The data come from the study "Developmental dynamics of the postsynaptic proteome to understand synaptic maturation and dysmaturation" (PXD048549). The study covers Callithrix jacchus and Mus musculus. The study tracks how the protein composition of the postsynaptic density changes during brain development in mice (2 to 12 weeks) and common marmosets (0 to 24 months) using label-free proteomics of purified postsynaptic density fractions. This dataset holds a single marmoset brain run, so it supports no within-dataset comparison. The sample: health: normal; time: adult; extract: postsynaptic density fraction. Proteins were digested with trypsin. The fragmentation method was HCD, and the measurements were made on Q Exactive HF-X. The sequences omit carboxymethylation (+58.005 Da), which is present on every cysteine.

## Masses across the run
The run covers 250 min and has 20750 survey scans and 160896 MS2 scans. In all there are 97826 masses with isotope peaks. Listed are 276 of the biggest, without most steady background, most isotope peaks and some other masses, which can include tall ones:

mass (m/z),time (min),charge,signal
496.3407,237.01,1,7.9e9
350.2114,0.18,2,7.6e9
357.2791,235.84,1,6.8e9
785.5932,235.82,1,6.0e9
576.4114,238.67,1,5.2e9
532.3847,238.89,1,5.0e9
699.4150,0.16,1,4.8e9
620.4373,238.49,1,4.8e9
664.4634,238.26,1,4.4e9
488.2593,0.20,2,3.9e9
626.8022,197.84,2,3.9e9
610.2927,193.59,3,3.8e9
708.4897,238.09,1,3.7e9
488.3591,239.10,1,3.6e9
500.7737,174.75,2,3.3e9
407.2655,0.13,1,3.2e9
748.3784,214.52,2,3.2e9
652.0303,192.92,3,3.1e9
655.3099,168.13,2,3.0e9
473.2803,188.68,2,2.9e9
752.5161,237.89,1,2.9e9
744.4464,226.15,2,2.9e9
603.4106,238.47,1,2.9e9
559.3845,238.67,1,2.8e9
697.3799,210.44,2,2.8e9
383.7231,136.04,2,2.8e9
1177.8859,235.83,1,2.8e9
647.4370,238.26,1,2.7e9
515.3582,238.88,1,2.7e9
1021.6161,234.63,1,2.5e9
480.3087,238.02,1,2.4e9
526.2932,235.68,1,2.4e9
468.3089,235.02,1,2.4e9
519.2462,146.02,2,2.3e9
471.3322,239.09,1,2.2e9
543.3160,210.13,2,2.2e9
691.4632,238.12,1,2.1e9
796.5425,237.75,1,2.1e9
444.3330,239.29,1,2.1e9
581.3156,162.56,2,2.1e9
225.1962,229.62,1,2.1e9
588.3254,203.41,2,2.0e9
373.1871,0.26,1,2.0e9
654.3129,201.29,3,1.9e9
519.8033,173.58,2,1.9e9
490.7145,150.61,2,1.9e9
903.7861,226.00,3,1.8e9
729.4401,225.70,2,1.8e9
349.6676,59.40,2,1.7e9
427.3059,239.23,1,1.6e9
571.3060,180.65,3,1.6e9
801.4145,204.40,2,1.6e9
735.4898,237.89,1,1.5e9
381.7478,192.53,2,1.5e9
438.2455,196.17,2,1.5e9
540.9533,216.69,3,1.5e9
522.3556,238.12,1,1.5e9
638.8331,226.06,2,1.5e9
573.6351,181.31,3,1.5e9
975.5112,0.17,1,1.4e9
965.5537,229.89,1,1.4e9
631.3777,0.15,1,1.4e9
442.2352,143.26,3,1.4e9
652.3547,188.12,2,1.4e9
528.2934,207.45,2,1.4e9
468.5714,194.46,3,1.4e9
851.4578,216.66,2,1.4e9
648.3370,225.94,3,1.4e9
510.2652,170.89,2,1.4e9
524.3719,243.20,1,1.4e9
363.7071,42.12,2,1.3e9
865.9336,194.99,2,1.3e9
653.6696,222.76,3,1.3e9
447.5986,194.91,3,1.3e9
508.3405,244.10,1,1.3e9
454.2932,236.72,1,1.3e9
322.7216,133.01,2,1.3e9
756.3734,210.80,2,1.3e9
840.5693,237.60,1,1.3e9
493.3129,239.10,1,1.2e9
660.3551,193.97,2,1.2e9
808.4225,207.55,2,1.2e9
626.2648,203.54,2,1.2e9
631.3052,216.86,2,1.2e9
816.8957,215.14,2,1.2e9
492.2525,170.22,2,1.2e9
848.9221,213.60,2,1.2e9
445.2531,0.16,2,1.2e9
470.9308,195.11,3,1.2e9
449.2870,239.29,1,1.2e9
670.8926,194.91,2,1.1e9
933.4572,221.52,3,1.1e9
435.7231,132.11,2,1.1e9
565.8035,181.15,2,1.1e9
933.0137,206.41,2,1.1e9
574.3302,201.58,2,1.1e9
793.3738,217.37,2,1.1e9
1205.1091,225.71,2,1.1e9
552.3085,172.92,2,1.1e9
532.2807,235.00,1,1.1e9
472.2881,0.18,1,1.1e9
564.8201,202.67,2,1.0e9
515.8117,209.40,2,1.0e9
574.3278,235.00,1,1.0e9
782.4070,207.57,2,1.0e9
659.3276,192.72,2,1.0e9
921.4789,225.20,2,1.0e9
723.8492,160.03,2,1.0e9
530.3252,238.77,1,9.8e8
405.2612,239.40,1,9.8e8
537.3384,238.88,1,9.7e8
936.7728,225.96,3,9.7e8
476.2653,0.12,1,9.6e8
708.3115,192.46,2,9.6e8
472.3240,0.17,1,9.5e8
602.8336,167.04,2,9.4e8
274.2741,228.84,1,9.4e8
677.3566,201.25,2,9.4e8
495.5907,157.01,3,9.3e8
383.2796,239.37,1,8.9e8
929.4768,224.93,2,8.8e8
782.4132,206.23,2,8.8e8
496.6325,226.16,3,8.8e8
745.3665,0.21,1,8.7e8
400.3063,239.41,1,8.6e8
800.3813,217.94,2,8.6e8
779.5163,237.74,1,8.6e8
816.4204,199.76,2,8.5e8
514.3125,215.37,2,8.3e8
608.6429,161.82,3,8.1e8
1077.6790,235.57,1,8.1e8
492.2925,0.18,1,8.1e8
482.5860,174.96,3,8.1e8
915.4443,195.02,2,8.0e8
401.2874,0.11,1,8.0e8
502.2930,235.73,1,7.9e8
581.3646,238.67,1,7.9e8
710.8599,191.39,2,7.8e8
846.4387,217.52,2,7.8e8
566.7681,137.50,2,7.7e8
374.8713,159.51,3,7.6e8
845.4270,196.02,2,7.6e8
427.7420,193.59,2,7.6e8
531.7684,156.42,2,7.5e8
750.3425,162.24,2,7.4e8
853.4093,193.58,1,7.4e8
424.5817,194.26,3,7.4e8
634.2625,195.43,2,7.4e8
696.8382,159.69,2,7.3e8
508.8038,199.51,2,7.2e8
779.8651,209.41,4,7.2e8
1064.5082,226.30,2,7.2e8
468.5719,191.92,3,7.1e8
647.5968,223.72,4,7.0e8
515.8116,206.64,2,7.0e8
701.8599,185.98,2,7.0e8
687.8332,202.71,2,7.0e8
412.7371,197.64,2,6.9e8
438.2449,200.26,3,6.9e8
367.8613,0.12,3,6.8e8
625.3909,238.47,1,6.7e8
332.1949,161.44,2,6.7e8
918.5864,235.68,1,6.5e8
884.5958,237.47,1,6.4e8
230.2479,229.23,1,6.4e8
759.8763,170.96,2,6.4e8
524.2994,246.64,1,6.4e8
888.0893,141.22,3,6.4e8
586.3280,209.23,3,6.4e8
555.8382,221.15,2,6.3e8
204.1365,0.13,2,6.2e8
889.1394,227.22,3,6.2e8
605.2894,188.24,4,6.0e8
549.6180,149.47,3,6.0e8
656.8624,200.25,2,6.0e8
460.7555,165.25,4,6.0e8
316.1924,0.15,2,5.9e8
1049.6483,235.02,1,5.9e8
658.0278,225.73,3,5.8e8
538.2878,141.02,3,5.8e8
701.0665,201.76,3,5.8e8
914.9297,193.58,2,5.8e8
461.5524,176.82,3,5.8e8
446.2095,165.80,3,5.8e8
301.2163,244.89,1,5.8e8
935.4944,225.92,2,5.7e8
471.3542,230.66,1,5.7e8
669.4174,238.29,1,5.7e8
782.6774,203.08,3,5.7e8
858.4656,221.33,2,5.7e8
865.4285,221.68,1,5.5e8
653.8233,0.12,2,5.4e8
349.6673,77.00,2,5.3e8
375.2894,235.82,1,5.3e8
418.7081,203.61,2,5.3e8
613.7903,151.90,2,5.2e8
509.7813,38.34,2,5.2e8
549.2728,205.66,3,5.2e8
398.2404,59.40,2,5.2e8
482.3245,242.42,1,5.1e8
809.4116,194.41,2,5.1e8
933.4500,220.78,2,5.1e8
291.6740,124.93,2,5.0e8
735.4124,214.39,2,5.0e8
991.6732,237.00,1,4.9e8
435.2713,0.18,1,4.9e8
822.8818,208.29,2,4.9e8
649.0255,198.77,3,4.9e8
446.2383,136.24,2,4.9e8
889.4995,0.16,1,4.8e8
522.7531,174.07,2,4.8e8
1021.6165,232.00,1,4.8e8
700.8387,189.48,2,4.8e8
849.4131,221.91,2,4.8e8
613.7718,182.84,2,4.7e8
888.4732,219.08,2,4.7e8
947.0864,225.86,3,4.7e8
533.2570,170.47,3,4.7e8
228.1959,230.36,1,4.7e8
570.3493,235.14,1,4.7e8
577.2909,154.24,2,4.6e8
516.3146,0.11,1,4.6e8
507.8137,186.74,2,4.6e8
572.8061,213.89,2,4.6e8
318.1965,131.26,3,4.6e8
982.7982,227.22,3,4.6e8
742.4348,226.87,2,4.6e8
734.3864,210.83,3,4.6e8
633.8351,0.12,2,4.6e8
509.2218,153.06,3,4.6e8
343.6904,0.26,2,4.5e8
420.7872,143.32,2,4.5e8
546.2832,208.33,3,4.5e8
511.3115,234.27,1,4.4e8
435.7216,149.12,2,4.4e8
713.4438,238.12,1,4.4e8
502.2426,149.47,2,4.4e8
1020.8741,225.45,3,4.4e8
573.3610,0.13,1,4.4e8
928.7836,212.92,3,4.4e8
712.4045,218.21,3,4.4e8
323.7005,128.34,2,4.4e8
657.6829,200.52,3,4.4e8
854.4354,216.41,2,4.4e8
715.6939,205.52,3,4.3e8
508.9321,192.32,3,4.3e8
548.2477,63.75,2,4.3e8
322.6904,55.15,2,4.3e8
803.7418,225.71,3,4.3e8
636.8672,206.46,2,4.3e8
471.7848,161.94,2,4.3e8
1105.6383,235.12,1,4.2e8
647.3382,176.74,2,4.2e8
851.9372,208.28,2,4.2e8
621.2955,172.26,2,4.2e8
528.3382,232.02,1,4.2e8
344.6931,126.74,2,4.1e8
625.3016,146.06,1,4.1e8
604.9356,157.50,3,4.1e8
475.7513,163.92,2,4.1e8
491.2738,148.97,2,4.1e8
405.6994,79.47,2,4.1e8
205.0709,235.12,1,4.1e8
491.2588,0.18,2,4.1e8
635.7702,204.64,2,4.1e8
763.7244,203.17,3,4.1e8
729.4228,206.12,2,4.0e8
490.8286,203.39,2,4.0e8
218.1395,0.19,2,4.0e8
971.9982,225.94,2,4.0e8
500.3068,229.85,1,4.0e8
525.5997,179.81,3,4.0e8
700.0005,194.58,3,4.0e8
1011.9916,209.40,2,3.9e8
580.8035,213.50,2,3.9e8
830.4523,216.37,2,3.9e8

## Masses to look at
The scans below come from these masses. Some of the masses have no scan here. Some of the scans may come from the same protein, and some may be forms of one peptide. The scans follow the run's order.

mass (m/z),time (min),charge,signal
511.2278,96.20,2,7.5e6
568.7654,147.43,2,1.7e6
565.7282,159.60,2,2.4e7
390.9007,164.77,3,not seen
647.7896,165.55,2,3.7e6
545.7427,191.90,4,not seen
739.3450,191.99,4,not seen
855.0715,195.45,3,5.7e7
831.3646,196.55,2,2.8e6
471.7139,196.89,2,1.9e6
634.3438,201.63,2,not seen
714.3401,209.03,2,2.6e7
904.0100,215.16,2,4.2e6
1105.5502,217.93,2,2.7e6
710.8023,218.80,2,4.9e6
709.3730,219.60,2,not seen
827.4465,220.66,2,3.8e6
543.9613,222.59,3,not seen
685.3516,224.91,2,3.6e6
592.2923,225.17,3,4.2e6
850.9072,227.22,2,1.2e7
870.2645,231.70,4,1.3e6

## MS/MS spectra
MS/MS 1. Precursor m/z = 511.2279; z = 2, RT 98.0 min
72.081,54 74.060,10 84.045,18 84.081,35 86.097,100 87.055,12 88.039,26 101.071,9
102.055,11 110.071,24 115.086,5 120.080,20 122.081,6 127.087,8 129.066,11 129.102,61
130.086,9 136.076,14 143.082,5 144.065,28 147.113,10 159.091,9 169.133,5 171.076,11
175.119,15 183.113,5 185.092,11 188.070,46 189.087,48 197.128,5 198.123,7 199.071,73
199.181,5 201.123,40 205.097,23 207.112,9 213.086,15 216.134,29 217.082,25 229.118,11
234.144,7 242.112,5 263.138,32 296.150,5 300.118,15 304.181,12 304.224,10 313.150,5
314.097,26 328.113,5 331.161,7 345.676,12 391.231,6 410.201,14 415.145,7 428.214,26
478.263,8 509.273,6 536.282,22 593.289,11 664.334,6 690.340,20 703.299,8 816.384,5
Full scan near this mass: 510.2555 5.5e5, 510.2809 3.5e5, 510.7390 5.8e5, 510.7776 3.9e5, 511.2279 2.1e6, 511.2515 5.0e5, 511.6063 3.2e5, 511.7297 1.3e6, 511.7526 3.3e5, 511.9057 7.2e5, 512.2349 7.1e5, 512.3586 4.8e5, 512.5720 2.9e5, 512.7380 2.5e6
Proposed peptides:
* SEDQEQASK	high, 95%
Ion assignments: {"b2-H2O+": 199.071, "y1-H2O+": 129.102, "a2+": 189.087, "K-NH3 immonium": 84.081, "y2-H2O+": 216.134, "D immonium": 88.039, "b3-H2O+": 314.097, "b2+": 217.082, "y6+": 690.340, "E-H2O immonium": 84.045, "y6++": 345.676, "E immonium": 102.055, "y1+": 147.113, "y1-NH3+": 130.086, "Q immonium": 101.071, "y2+": 234.144}

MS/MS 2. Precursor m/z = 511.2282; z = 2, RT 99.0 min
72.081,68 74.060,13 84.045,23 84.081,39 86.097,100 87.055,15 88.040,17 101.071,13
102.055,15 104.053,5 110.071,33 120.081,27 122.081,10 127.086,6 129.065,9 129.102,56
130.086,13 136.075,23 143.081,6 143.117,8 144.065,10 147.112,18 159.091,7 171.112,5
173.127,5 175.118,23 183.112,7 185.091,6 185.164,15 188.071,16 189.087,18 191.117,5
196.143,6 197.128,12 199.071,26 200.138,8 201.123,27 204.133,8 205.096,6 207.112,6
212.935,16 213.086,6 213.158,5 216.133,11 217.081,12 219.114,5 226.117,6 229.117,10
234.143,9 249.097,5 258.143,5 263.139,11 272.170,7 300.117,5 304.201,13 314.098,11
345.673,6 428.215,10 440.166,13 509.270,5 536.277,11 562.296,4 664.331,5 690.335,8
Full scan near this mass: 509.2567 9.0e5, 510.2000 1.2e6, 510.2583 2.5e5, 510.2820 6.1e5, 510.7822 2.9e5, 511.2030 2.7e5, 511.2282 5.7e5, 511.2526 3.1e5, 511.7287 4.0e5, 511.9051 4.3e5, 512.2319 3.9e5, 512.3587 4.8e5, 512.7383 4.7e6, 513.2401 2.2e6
The same precursor as scan 1. The peaks in common include scan 1's b2+, y1+, y2+, y6+ and y6++.
Proposed peptides:
* SEDQEQASK	high, 90%
Ion assignments: {"y1-H2O+": 129.102, "K-NH3 immonium": 84.081, "b2-H2O+": 199.071, "E-H2O immonium": 84.045, "a2+": 189.087, "y1+": 147.112, "D immonium": 88.040, "E immonium": 102.055, "Q immonium": 101.071, "y1-NH3+": 130.086, "b2+": 217.081, "y2-H2O+": 216.133, "b3-H2O+": 314.098, "y2+": 234.143, "y6+": 690.335, "y6++": 345.673}

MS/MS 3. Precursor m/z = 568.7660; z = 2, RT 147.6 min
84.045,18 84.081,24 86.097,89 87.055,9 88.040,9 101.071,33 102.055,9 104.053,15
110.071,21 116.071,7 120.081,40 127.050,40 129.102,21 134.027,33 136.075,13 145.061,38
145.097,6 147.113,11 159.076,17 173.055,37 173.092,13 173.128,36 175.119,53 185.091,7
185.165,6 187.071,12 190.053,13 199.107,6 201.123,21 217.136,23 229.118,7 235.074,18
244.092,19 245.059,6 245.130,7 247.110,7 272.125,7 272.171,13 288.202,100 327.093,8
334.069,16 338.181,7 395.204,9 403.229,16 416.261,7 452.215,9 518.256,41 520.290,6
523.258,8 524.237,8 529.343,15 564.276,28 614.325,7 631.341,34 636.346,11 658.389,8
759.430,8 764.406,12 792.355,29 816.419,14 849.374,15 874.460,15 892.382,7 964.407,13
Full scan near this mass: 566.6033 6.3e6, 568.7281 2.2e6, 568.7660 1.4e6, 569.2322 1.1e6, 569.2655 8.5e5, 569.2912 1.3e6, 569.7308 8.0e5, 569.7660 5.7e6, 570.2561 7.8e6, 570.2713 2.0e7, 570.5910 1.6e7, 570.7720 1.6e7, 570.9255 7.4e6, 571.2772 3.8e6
Proposed peptides:
* CTDTELQLR	very high, 99%
Ion assignments: {"y2+": 288.202, "L/I immonium": 86.097, "y1+": 175.119, "Q immonium": 101.071, "a1+": 134.027, "E-H2O immonium": 84.045, "a2+": 235.074, "y7+": 874.460, "y4+": 529.343, "D immonium": 88.040, "E immonium": 102.055, "y6+": 759.430, "y5+": 658.389, "y3+": 416.261, "b2-H2O+": 245.059}
Likely also present: DAGMQLQGYR/2 at m/z 569.77, with b2+ 187.071, b3+ 244.092, y2+ 338.181, y3+ 395.204, y4+ 523.258, y5+ 636.346, y6+ 764.406

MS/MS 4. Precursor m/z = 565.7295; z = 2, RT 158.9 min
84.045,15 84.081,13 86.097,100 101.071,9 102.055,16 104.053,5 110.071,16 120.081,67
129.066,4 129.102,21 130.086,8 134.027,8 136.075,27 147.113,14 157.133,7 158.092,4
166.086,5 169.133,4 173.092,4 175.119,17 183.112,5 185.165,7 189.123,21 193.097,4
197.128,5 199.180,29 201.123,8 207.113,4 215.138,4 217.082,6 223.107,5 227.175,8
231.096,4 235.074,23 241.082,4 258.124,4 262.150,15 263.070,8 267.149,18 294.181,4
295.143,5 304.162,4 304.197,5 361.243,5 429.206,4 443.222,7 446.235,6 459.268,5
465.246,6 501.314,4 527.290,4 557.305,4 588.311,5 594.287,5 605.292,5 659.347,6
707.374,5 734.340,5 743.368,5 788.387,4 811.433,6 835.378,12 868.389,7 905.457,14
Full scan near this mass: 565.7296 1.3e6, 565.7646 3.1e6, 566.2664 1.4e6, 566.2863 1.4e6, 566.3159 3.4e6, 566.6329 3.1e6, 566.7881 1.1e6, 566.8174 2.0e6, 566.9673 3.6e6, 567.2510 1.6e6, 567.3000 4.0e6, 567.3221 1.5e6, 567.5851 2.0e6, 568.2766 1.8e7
Proposed peptides:
* TCCLEGNFK	very high, 99%
Ion assignments: {"L/I immonium": 86.097, "F immonium": 120.081, "a2+": 235.074, "y1-H2O+": 129.102, "E immonium": 102.055, "E-H2O immonium": 84.045, "y1+": 147.113, "K-NH3 immonium": 84.081, "b2+": 263.070, "y1-NH3+": 130.086, "y7+": 868.389, "y4+": 465.246, "y6+": 707.374, "y5+": 594.287, "y2+": 294.181}

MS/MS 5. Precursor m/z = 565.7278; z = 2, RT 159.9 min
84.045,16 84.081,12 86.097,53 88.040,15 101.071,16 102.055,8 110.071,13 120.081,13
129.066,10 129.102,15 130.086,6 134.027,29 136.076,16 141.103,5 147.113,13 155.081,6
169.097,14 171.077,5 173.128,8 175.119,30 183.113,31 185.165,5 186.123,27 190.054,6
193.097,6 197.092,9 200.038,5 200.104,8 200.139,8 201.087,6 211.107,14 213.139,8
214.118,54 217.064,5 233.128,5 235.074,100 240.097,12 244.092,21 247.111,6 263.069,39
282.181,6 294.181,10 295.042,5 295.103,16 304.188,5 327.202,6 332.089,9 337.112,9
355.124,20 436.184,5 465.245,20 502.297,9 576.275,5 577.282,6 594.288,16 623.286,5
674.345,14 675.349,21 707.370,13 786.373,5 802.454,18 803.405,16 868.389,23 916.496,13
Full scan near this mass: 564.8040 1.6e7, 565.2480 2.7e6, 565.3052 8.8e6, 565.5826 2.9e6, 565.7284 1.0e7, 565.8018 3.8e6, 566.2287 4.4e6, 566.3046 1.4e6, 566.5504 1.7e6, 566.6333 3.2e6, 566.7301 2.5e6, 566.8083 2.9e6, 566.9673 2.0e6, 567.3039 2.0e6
The same precursor as scan 4. Shared peaks include that scan's b2+, y1+, y2+, y4+, y5+, y6+ and y7+.
Proposed peptides:
* TCCLEGNFK	very high, 99%
Ion assignments: {"a2+": 235.074, "L/I immonium": 86.097, "b2+": 263.069, "y7+": 868.389, "y4+": 465.245, "E-H2O immonium": 84.045, "y5+": 594.288, "y1-H2O+": 129.102, "y1+": 147.113, "F immonium": 120.081, "y6+": 707.370, "K-NH3 immonium": 84.081, "y2+": 294.181, "E immonium": 102.055, "y1-NH3+": 130.086, "y4++": 233.128, "y5-H2O+": 576.275}

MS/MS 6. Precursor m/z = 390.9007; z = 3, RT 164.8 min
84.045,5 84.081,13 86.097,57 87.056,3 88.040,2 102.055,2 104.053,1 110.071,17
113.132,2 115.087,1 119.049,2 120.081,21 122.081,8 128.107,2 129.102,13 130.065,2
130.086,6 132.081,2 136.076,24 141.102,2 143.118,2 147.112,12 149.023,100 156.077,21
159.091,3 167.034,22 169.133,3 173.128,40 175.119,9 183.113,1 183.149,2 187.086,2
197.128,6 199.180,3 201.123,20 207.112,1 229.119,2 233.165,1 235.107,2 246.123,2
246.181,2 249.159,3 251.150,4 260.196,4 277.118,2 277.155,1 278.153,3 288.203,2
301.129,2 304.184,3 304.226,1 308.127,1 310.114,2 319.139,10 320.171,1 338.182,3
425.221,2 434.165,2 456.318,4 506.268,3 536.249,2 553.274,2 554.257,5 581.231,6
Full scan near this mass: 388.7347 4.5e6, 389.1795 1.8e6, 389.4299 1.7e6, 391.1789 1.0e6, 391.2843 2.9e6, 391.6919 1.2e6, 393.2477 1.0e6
Proposed peptides:
* LHSLYTPVIK	very high, 98%
Ion assignments: {"L/I immonium": 86.097, "Y immonium": 136.076, "H immonium": 110.071, "y1-H2O+": 129.102, "K-NH3 immonium": 84.081, "y1+": 147.112, "y1-NH3+": 130.086, "y4+": 456.318, "y2+": 260.196, "b2+": 251.150, "b3+": 338.182, "b3-H2O+": 320.171}

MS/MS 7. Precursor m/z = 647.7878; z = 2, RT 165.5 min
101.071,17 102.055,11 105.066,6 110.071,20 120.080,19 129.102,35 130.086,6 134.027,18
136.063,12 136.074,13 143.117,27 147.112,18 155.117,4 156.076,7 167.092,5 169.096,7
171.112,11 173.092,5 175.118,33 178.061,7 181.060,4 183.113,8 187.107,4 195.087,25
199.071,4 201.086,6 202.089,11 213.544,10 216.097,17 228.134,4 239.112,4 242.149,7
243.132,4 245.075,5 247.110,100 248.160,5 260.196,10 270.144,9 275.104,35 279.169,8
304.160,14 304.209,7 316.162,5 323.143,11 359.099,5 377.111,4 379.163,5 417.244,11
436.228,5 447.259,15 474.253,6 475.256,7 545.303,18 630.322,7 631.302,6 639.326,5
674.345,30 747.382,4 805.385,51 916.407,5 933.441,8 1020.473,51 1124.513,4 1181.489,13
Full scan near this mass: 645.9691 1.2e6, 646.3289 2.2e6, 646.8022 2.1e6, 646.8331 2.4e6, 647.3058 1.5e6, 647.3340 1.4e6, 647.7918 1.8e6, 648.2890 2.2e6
Proposed peptides:
* LCSQMEQLER	high, 90%
Ion assignments: {"a2+": 247.110, "y8+": 1020.473, "y6+": 805.385, "b2+": 275.104, "y1+": 175.118, "y5+": 674.345, "y4+": 545.303, "int SQ": 216.097, "Q immonium": 101.071, "y2+": 304.160, "y9+": 1181.489, "y3+": 417.244, "E immonium": 102.055, "y7+": 933.441, "int QL": 242.149, "int CSQ-H2O": 359.099, "int LE": 243.132, "int CSQ": 377.111}

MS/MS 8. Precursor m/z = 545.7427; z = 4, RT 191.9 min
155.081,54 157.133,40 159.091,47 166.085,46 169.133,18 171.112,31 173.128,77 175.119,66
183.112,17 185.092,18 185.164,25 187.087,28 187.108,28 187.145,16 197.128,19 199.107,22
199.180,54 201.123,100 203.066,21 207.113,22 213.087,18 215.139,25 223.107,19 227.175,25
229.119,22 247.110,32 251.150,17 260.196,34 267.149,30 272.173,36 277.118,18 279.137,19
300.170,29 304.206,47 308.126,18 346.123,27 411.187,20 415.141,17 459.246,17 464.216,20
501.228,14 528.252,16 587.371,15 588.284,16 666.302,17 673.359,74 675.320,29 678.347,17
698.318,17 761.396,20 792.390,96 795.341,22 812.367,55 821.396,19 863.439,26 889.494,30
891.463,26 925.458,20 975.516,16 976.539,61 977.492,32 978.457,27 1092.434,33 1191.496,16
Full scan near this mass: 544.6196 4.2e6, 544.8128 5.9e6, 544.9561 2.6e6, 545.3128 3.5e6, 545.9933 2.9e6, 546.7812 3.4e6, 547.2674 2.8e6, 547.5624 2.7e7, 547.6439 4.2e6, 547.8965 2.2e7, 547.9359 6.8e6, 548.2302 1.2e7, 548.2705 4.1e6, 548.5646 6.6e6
Proposed peptides:
* GPPPTN[Deamidated]GVMHVDECVEFHR	moderate, 65%
* something else	very low, 35%
Ion assignments: {"y1+": 175.119, "b2+": 155.081, "y8+": 1092.434, "y3+": 459.246, "y4+": 588.284, "y9+": 1191.496}

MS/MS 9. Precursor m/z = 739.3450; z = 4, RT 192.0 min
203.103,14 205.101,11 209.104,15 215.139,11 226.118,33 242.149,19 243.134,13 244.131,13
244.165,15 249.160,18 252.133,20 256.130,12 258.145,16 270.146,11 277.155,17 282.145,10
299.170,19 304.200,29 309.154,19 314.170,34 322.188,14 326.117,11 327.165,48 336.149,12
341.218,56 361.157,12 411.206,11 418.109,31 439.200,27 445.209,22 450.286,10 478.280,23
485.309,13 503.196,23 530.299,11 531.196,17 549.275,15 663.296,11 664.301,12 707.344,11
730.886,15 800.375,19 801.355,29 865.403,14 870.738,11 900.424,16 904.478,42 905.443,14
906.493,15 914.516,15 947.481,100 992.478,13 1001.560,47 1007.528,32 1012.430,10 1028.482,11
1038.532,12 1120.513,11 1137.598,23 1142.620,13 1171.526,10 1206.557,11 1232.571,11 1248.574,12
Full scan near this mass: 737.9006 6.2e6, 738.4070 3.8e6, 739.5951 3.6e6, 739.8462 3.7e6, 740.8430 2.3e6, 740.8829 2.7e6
Proposed peptides:
* AATTPTATYNSDRDNSFLQVHN[Deamidated]CIQK	high, 90%
Ion assignments: {"int LQV": 341.218, "b4-H2O+": 327.165, "b3-H2O+": 226.118, "y6+": 801.355, "int LQVH": 478.280, "y2-NH3+": 258.145, "y7+": 900.424, "y4+": 549.275, "b3+": 244.131, "b10+": 992.478, "y21-NH3++": 1248.574, "y5+": 664.301, "y22+++": 870.738, "y18++": 1120.513, "y8+": 1028.482, "int PTA": 270.146, "y20++": 1206.557}

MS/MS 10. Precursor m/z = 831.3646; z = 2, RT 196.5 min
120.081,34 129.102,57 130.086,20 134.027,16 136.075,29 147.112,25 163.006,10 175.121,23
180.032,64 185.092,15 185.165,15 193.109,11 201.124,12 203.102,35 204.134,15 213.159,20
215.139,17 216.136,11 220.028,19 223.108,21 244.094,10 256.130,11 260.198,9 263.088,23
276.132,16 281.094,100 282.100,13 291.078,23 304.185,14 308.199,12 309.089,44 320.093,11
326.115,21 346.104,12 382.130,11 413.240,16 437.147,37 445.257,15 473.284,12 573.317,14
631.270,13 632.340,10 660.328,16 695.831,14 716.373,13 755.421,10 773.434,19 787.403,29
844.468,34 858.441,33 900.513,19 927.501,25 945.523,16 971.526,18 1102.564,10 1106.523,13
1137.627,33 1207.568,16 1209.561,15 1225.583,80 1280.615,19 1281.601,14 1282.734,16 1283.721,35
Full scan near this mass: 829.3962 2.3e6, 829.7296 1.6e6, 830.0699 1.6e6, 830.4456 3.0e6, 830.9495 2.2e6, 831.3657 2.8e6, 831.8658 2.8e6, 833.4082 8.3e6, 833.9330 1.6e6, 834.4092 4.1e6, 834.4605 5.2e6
Proposed peptides:
* CFQPPIHQSLATTC	high, 90%
Ion assignments: {"a2+": 281.094, "y11+": 1225.583, "y1+": 180.032, "b2+": 309.089, "b3+": 437.147, "F immonium": 120.081, "b2-H2O+": 291.078, "b11+": 1280.615, "a1+": 134.027, "y11-H2O+": 1207.568, "b10+": 1209.561, "int PPIH": 445.257, "y3+": 382.130}

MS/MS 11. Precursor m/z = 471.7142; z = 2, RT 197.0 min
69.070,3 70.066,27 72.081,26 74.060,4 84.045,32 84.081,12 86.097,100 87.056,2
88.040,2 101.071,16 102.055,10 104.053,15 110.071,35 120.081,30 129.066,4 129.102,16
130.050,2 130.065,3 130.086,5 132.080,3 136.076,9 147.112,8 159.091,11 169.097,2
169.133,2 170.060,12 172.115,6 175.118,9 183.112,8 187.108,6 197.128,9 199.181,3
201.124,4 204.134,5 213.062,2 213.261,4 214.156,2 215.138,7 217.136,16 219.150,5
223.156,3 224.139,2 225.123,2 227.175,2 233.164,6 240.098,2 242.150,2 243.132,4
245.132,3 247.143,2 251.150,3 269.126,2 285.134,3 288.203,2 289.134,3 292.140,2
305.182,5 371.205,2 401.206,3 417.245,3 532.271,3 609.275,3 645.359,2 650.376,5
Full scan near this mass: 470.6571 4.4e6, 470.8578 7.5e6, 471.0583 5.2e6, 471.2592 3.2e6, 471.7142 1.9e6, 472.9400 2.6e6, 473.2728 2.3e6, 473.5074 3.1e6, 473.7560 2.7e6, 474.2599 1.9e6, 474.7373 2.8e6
Proposed peptides:
* WFVCMAK	high, 90%
Ion assignments: {"F immonium": 120.081, "V immonium": 72.081, "y1-H2O+": 129.102, "M immonium": 104.053, "K-NH3 immonium": 84.081, "W immonium": 159.091, "y1+": 147.112, "y1-NH3+": 130.086, "y2-NH3+": 201.124, "y5+": 609.275}

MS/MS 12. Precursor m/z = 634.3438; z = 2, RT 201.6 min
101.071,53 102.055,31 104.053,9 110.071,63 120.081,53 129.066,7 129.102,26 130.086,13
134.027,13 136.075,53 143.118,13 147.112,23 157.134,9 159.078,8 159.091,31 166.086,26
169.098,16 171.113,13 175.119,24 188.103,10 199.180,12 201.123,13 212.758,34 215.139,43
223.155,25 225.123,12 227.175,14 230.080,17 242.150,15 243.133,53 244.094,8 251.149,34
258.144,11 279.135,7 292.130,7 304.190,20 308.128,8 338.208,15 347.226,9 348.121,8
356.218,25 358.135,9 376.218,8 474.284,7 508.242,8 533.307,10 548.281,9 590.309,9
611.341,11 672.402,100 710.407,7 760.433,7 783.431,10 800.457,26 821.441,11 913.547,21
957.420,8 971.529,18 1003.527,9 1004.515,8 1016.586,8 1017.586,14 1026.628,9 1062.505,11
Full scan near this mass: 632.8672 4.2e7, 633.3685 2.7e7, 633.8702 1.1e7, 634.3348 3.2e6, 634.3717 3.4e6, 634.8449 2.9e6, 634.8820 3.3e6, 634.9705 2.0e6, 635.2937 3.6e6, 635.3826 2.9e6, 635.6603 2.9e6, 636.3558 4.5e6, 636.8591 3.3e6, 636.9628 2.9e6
Proposed peptides:
* KYQILNNEVF	low, 40%
* something else	low, 60%
Ion assignments: {"F immonium": 120.081, "Q immonium": 101.071, "Y immonium": 136.075, "E immonium": 102.055, "y1+": 166.086, "b4+": 533.307, "b8+": 1003.527, "y4+": 508.242, "b6+": 760.433}

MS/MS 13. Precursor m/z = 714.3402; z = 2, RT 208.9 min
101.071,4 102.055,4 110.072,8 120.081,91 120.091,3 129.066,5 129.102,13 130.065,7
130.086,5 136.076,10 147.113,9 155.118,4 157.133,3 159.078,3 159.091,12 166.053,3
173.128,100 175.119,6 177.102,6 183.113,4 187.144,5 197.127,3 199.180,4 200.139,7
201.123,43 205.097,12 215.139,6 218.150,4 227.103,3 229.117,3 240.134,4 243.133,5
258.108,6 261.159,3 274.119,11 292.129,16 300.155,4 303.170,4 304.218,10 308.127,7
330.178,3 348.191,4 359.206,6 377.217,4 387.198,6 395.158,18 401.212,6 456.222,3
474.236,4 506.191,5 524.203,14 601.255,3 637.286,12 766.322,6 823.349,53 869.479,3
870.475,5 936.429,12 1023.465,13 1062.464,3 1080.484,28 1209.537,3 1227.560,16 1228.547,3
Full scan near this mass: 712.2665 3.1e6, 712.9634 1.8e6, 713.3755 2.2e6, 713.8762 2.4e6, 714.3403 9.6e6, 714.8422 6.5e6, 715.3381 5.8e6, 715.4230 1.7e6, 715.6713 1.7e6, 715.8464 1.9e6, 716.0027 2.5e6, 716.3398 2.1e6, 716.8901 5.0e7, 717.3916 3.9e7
Proposed peptides:
* SLFGSIGEIESCK	very high, 99%
Ion assignments: {"a2+": 173.128, "F immonium": 120.081, "y7+": 823.349, "b2+": 201.123, "y10+": 1080.484, "y3+": 395.158, "int FGS": 292.129, "y11+": 1227.560, "y4+": 524.203, "y9+": 1023.465, "y1-H2O+": 129.102, "int FG": 205.097, "y8+": 936.429, "y5+": 637.286, "int FGS-H2O": 274.119, "y1+": 147.113, "y2+": 308.127, "b4-H2O+": 387.198, "int EI-CO": 215.139, "int FG-CO": 177.102, "y6+": 766.322, "int EI": 243.133, "y1-NH3+": 130.086, "y4-H2O+": 506.191, "E immonium": 102.055, "b3+": 348.191, "b5-H2O+": 474.236, "int IGE": 300.155, "b2-H2O+": 183.113, "y11-H2O+": 1209.537, "b3-H2O+": 330.178, "int LF": 261.159}

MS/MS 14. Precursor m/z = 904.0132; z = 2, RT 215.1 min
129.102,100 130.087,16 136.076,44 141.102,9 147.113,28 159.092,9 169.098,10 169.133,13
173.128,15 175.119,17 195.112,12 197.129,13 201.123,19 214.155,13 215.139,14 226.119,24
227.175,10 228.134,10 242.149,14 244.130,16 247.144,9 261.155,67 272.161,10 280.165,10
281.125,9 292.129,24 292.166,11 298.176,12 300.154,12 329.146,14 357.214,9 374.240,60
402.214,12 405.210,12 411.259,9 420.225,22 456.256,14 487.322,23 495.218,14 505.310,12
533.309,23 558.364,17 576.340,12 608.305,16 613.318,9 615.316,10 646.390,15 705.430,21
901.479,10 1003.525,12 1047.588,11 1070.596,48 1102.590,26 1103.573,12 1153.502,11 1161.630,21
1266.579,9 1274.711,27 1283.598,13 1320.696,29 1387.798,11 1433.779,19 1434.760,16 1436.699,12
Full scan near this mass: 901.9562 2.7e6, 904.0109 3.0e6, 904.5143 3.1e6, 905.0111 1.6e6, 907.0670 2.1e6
Proposed peptides:
* KYQILNNEVFAILNK	very high, 99%
Ion assignments: {"y1-H2O+": 129.102, "y2+": 261.155, "y3+": 374.240, "Y immonium": 136.076, "b11+": 1320.696, "y1+": 147.113, "y11+": 1274.711, "b9+": 1102.590, "int YQ": 292.129, "b4+": 533.309, "y4+": 487.322, "b3+": 420.225, "y6+": 705.430, "y10+": 1161.630, "b12+": 1433.779, "y5+": 558.364, "y2-NH3+": 244.130, "y1-NH3+": 130.087, "b5+": 646.390, "int QI": 242.149, "int QI-CO": 214.155, "b3-H2O+": 402.214, "b8+": 1003.525, "a4+": 505.310, "b2+": 292.166, "y9+": 1047.588, "y12+": 1387.798, "int LN": 228.134, "int IL": 227.175, "int VF": 247.144, "y3-NH3+": 357.214}

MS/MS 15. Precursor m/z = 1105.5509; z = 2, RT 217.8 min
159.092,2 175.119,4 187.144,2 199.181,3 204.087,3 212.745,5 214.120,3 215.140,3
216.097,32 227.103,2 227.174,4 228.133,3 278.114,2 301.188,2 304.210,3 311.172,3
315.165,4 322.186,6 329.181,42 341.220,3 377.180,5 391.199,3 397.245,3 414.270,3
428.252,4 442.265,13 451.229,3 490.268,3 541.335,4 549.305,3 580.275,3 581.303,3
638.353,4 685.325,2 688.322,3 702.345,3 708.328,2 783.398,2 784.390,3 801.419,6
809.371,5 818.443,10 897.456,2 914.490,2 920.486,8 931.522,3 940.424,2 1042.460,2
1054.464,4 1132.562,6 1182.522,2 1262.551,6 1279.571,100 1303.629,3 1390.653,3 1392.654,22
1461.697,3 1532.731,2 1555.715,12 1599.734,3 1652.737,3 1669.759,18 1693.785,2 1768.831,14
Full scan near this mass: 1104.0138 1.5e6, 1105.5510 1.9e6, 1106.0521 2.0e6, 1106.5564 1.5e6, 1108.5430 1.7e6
Proposed peptides:
* TNLIVNYLPQNMTQEEFR	very high, 99%
Ion assignments: {"y10+": 1279.571, "b3+": 329.181, "b2+": 216.097, "y11+": 1392.654, "y13+": 1669.759, "y14+": 1768.831, "b4+": 442.265, "y12+": 1555.715, "b7+": 818.443, "y2+": 322.186, "b7-NH3+": 801.419, "y10-NH3+": 1262.551, "y6+": 809.371, "int VNY": 377.180, "b5+": 541.335, "b6-NH3+": 638.353, "y1+": 175.119, "int LI": 227.174, "y8+": 1054.464, "y3+": 451.229, "int NLI": 341.220, "int NL": 228.133, "a4+": 414.270, "int IVNY": 490.268, "y4+": 580.275, "int LI-CO": 199.181, "int VN": 214.120, "b8+": 931.522, "y13-NH3+": 1652.737, "b3-H2O+": 311.172, "int NYL": 391.199, "y11-NH3++": 688.322, "b8-NH3+": 914.490, "y7+": 940.424, "y5+": 708.328, "a3+": 301.188, "y9+": 1182.522, "int NY": 278.114}

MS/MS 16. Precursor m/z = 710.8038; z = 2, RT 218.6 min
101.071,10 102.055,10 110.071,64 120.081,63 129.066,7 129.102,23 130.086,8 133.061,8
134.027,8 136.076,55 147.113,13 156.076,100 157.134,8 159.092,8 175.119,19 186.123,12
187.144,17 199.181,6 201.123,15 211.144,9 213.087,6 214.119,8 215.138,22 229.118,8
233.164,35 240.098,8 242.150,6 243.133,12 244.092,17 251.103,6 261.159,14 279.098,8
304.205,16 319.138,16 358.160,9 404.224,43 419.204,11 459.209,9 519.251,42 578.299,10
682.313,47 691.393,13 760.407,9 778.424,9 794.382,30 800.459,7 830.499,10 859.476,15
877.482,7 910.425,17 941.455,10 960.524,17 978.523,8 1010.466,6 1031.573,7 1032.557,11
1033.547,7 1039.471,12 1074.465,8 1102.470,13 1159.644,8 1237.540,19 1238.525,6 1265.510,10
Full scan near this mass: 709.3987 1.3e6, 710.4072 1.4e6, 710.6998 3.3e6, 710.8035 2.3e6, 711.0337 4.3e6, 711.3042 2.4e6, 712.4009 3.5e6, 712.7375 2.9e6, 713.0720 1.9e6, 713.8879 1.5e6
Proposed peptides:
* RFDLFDFCYH	very high, 98%
Ion assignments: {"y1+": 156.076, "H immonium": 110.071, "F immonium": 120.081, "Y immonium": 136.076, "b6+": 794.382, "a9+": 1237.540, "y2+": 319.138, "b8+": 1102.470, "b3+": 419.204, "b7+": 941.455, "b9+": 1265.510, "a8+": 1074.465}

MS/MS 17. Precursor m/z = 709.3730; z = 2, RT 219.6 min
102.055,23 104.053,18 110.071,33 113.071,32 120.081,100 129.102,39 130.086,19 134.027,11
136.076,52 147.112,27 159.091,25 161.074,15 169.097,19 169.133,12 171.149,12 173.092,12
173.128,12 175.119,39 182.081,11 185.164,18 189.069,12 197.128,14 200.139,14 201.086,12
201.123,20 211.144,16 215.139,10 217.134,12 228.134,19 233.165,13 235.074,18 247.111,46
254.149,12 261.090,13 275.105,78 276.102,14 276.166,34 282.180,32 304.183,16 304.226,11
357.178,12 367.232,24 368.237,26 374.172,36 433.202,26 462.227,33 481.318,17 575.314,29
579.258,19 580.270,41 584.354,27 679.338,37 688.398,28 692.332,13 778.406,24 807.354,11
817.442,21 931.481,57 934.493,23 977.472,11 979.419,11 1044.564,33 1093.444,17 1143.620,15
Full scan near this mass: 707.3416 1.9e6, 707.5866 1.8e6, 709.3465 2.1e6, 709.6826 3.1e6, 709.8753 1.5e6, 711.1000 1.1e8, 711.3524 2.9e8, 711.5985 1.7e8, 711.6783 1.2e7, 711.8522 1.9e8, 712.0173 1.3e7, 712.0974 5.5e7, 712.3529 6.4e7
Proposed peptides:
* LCVLNEILGTER	very high, 99%
Ion assignments: {"b2+": 275.105, "y8+": 931.481, "a2+": 247.111, "y1+": 175.119, "b3+": 374.172, "y9+": 1044.564, "y4+": 462.227, "y5+": 575.314, "y6+": 688.398, "E immonium": 102.055, "y7+": 817.442, "int LNE": 357.178}

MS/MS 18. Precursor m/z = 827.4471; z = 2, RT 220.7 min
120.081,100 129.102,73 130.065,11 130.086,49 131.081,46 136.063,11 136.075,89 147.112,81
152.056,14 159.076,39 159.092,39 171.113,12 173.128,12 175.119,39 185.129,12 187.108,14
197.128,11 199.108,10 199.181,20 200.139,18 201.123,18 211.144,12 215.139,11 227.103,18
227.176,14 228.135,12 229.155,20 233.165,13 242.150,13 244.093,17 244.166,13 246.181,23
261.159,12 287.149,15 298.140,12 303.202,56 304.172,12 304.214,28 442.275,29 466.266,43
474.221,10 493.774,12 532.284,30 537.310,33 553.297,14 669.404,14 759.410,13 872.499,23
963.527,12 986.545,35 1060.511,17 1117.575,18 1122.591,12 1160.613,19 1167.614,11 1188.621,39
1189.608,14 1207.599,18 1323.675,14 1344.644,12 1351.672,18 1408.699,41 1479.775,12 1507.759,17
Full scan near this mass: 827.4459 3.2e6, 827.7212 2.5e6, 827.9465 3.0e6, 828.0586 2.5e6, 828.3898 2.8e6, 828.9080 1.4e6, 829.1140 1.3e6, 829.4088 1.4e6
Proposed peptides:
* FRLDNLLNMAYGVK	very high, 99%
Ion assignments: {"F immonium": 120.081, "Y immonium": 136.075, "y1+": 147.112, "y1-H2O+": 129.102, "y3+": 303.202, "y1-NH3+": 130.086, "y4+": 466.266, "b12+": 1408.699, "b10+": 1188.621, "b8+": 986.545, "y5+": 537.310, "b4+": 532.284, "y2+": 246.181, "b7+": 872.499, "y2-NH3+": 229.155, "int LL-CO": 199.181, "b11+": 1351.672, "b9+": 1117.575, "int NL-CO": 200.139, "b13+": 1507.759, "b2-NH3+": 287.149, "int LL": 227.176, "y10-NH3++": 553.297, "b6+": 759.410, "y10+": 1122.591, "int NL": 228.135, "b2+": 304.172, "a13+": 1479.775, "b8++": 493.774}

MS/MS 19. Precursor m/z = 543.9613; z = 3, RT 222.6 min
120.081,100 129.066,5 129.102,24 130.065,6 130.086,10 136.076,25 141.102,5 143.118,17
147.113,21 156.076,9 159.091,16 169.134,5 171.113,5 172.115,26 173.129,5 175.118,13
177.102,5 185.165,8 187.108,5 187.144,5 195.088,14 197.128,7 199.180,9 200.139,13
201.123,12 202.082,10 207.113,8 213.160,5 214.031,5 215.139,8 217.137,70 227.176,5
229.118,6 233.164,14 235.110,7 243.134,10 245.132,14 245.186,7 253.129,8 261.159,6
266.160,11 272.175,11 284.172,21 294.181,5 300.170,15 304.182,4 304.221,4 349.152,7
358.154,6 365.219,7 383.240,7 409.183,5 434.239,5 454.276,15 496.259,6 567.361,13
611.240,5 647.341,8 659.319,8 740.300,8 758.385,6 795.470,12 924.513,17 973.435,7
Proposed peptides:
* MLFSNIEDILAVHK	very high, 99%
Ion assignments: {"F immonium": 120.081, "a2+": 217.137, "y1-H2O+": 129.102, "y2+": 284.172, "y1+": 147.113, "y8+": 924.513, "y4+": 454.276, "b2+": 245.132, "y5+": 567.361, "y7+": 795.470, "y2-H2O+": 266.160, "y1-NH3+": 130.086, "y3+": 383.240, "int FSN": 349.152}

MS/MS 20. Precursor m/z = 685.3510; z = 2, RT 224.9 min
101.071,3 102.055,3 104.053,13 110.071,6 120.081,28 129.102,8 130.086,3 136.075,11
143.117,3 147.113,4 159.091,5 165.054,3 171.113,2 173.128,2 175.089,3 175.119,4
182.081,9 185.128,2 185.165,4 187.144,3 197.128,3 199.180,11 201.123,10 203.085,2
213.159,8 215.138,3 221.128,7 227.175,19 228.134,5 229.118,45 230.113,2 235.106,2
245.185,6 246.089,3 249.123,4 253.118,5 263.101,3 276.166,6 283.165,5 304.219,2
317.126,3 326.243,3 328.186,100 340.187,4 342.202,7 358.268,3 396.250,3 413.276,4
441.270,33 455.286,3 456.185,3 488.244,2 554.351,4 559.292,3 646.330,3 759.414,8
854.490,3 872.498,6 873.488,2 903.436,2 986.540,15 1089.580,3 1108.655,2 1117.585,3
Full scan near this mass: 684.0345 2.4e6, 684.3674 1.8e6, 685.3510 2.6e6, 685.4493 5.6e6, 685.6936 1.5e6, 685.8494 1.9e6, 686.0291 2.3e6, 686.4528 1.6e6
Against scan 18, the neutral mass is about 284.19 Da lighter. Shared peaks include scan 18's b6+, b7+, b8+ and b9+. Moved by the same mass: that scan's y5+ to 253.118 (y2+ here).
Proposed peptides:
* FRLDNLLNMAY	high, 90%
Ion assignments: {"F immonium": 120.081, "b8+": 986.540, "M immonium": 104.053, "Y immonium": 136.075, "y1+": 182.081, "b6+": 759.414, "b7+": 872.498, "y2+": 253.118, "b7-H2O+": 854.490, "a9+": 1089.580, "b9+": 1117.585, "int NMA": 317.126, "b9++": 559.292, "b5+": 646.330, "y2-H2O+": 235.106}

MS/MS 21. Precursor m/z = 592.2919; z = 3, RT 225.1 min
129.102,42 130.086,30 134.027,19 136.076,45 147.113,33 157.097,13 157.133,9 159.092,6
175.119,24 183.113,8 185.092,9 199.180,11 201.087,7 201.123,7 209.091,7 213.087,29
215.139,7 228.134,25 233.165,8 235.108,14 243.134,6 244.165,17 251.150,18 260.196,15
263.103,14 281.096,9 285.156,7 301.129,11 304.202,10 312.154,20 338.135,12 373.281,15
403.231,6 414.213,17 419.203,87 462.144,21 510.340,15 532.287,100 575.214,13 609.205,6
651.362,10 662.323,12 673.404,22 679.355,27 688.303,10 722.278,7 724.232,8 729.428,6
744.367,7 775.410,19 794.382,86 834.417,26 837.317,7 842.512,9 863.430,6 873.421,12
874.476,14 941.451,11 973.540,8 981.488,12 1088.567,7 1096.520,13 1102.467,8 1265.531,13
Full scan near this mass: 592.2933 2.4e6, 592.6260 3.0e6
Compared with scan 16, this peptide measures about 354.26 Da heavier. Shared peaks include scan 16's b3+, b6+, b7+, b8+ and b9+. Moved by the same mass: scan 16's y1+ to 510.340 (y4+ here), y2+ to 673.404 (y5+ here).
Proposed peptides:
* RFDLFDFCYHLLK	very high, 99%
Ion assignments: {"b4+": 532.287, "b3+": 419.203, "b6+": 794.382, "Y immonium": 136.076, "y1-H2O+": 129.102, "y1+": 147.113, "y1-NH3+": 130.086, "b5+": 679.355, "y6+": 834.417, "y5+": 673.404, "int CYH": 462.144, "int HL": 251.150, "int YHL": 414.213, "y4+": 510.340, "y3+": 373.281, "y2+": 260.196, "int FD": 263.103, "int FD-CO": 235.108, "b9+": 1265.531, "y8+": 1096.520, "y7+": 981.488, "b5-NH3+": 662.323, "b7+": 941.451, "int YH": 301.129, "a5+": 651.362, "b8+": 1102.467}

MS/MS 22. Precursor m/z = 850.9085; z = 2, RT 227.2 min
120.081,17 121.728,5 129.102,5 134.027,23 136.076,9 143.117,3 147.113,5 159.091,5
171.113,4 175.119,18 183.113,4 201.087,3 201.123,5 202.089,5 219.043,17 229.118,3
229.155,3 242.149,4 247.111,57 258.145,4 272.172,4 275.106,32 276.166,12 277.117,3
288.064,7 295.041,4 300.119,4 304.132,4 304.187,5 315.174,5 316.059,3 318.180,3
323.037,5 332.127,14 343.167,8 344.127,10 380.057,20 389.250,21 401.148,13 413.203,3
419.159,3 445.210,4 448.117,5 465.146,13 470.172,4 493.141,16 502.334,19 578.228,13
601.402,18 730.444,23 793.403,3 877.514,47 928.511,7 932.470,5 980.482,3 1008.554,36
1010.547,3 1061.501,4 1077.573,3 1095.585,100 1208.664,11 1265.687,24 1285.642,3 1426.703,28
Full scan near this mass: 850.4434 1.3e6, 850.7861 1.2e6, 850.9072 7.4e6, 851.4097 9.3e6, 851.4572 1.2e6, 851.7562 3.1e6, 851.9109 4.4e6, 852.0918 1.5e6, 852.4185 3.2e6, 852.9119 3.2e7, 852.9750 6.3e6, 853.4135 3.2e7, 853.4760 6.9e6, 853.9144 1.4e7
Proposed peptides:
* LCCGLSMFEVILTR	very high, 99%
Ion assignments: {"y9+": 1095.585, "a2+": 247.111, "y7+": 877.514, "y8+": 1008.554, "b2+": 275.106, "y12+": 1426.703, "y11+": 1265.687, "y6+": 730.444, "y3+": 389.250, "int CCG": 380.057, "y4+": 502.334, "y1+": 175.119, "y5+": 601.402, "F immonium": 120.081, "int CG": 219.043, "b4+": 493.141, "int CGL": 332.127, "a4+": 465.146, "y2+": 276.166, "y10+": 1208.664, "int CC": 323.037, "int LS": 201.123, "int CC-CO": 295.041, "int LS-H2O": 183.113, "int GLS": 258.145, "int GL": 171.113, "y9-H2O+": 1077.573, "int FE": 277.117, "int EV": 229.118, "int GL-CO": 143.117, "int CGLS": 419.159}

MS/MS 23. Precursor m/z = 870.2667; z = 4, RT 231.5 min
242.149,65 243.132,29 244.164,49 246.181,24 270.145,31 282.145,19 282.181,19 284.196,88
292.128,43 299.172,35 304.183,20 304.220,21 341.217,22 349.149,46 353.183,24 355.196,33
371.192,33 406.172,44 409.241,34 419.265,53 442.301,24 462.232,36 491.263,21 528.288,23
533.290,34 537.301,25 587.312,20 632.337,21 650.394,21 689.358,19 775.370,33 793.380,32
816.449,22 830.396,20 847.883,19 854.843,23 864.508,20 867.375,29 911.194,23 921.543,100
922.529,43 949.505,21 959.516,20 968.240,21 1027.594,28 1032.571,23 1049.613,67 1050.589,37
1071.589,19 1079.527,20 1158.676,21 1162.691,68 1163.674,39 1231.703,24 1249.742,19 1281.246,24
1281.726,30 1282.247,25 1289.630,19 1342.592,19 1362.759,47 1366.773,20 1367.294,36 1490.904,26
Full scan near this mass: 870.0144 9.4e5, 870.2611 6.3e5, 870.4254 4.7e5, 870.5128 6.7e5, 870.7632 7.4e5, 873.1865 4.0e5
Proposed peptides:
* LLGYQGIAVVM[Oxidation]EELLKIVKSLLQGTILQYVK via the M+2 peak	high, 90%
* LLGYQGIAVVM[Oxidation]EELLKIVKSLLQ[Deamidated]GTILQYVK via the M+1 peak	very low, 5%
Ion assignments, taking the likeliest candidate: {"y8+": 921.543, "b3+": 284.196, "y10+": 1162.691, "y9+": 1049.613, "int GIA": 242.149, "int GYQ": 349.149, "int GYQG": 406.172, "int LGYQ": 462.232, "int QGI": 299.172, "y3+": 409.241, "y13+": 1490.904, "y4+": 537.301, "y21++": 1231.703, "int KSLL": 442.301, "y22++": 1281.246, "y2+": 246.181, "y24+++": 911.194, "y9-NH3+": 1032.571, "int GIAV": 341.217, "b8+": 816.449, "y5+": 650.394, "b6+": 632.337, "y7+": 864.508}

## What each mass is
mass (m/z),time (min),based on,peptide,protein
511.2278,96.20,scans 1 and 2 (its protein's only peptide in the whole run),SEDQEQASK,Ank1 (rests on one peptide)
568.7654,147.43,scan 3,CTDTELQLR,PREX1
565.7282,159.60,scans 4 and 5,TCCLEGNFK,Cacng2
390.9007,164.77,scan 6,LHSLYTPVIK,PREX1
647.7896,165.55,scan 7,LCSQMEQLER,GRIPAP1
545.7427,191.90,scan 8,GPPPTN[Deamidated]GVMHVDECVEFHR (uncertain),"Cyfip2, if the peptide is right"
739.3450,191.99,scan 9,AATTPTATYNSDRDNSFLQVHN[Deamidated]CIQK,Cacng2
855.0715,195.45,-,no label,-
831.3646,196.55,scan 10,CFQPPIHQSLATTC,Cyfip2
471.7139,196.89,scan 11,WFVCMAK,PREX1 (or a close relative)
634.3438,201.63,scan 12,KYQILNNEVF (only a guess),"Cyfip2, if the peptide is right"
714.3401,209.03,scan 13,SLFGSIGEIESCK,Elavl4 (or a close relative)
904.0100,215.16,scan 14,KYQILNNEVFAILNK,Cyfip2
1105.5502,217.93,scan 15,TNLIVNYLPQNMTQEEFR,Elavl4
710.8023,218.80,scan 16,RFDLFDFCYH,Cyfip2
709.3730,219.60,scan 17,LCVLNEILGTER,PREX1
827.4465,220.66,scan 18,FRLDNLLNMAYGVK,Elavl4 (or a close relative)
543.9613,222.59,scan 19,MLFSNIEDILAVHK,a variant or close relative of PREX1
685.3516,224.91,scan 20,FRLDNLLNMAY,Elavl4 (or a close relative)
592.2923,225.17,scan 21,RFDLFDFCYHLLK,Cyfip2
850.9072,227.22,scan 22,LCCGLSMFEVILTR,Cyfip2 (or a close relative)
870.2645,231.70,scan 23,LLGYQGIAVVM[Oxidation]EELLKIVKSLLQGTILQYVK via the M+2 peak,Cyfip2

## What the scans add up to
- Scans 3, 6, 11, 17 and 19: 5 peptides of Phosphatidylinositol 3,4,5-trisphosphate-dependent Rac exchanger 1 protein (PREX1, A0A8I4A390) or of its close relatives.
- Scans 4, 5 and 9: 2 peptides of Voltage-dependent calcium channel gamma-2 subunit (Cacng2, O88602, Mus musculus). These scans cover residues 66-74 and 280-305 of its 323 residues.
- Scans 10, 14, 16, 21, 22 and 23: 6 peptides of Cytoplasmic FMR1-interacting protein 2 (Cyfip2, Q5SQX6, Mus musculus). These scans cover residues 919-949, 1085-1098, 1172-1184, 1209-1223 and 1240-1253 of its 1253 residues. 1 of the peptides could also come from a close relative. Scans 8 and 12 may belong here too.
- Scans 13, 15, 18 and 20: 4 peptides of ELAV-like protein 4 (Elavl4, Q61701, Mus musculus). These scans cover residues 51-81 and 249-262 of its 385 residues. 3 of the peptides could also come from a close relative.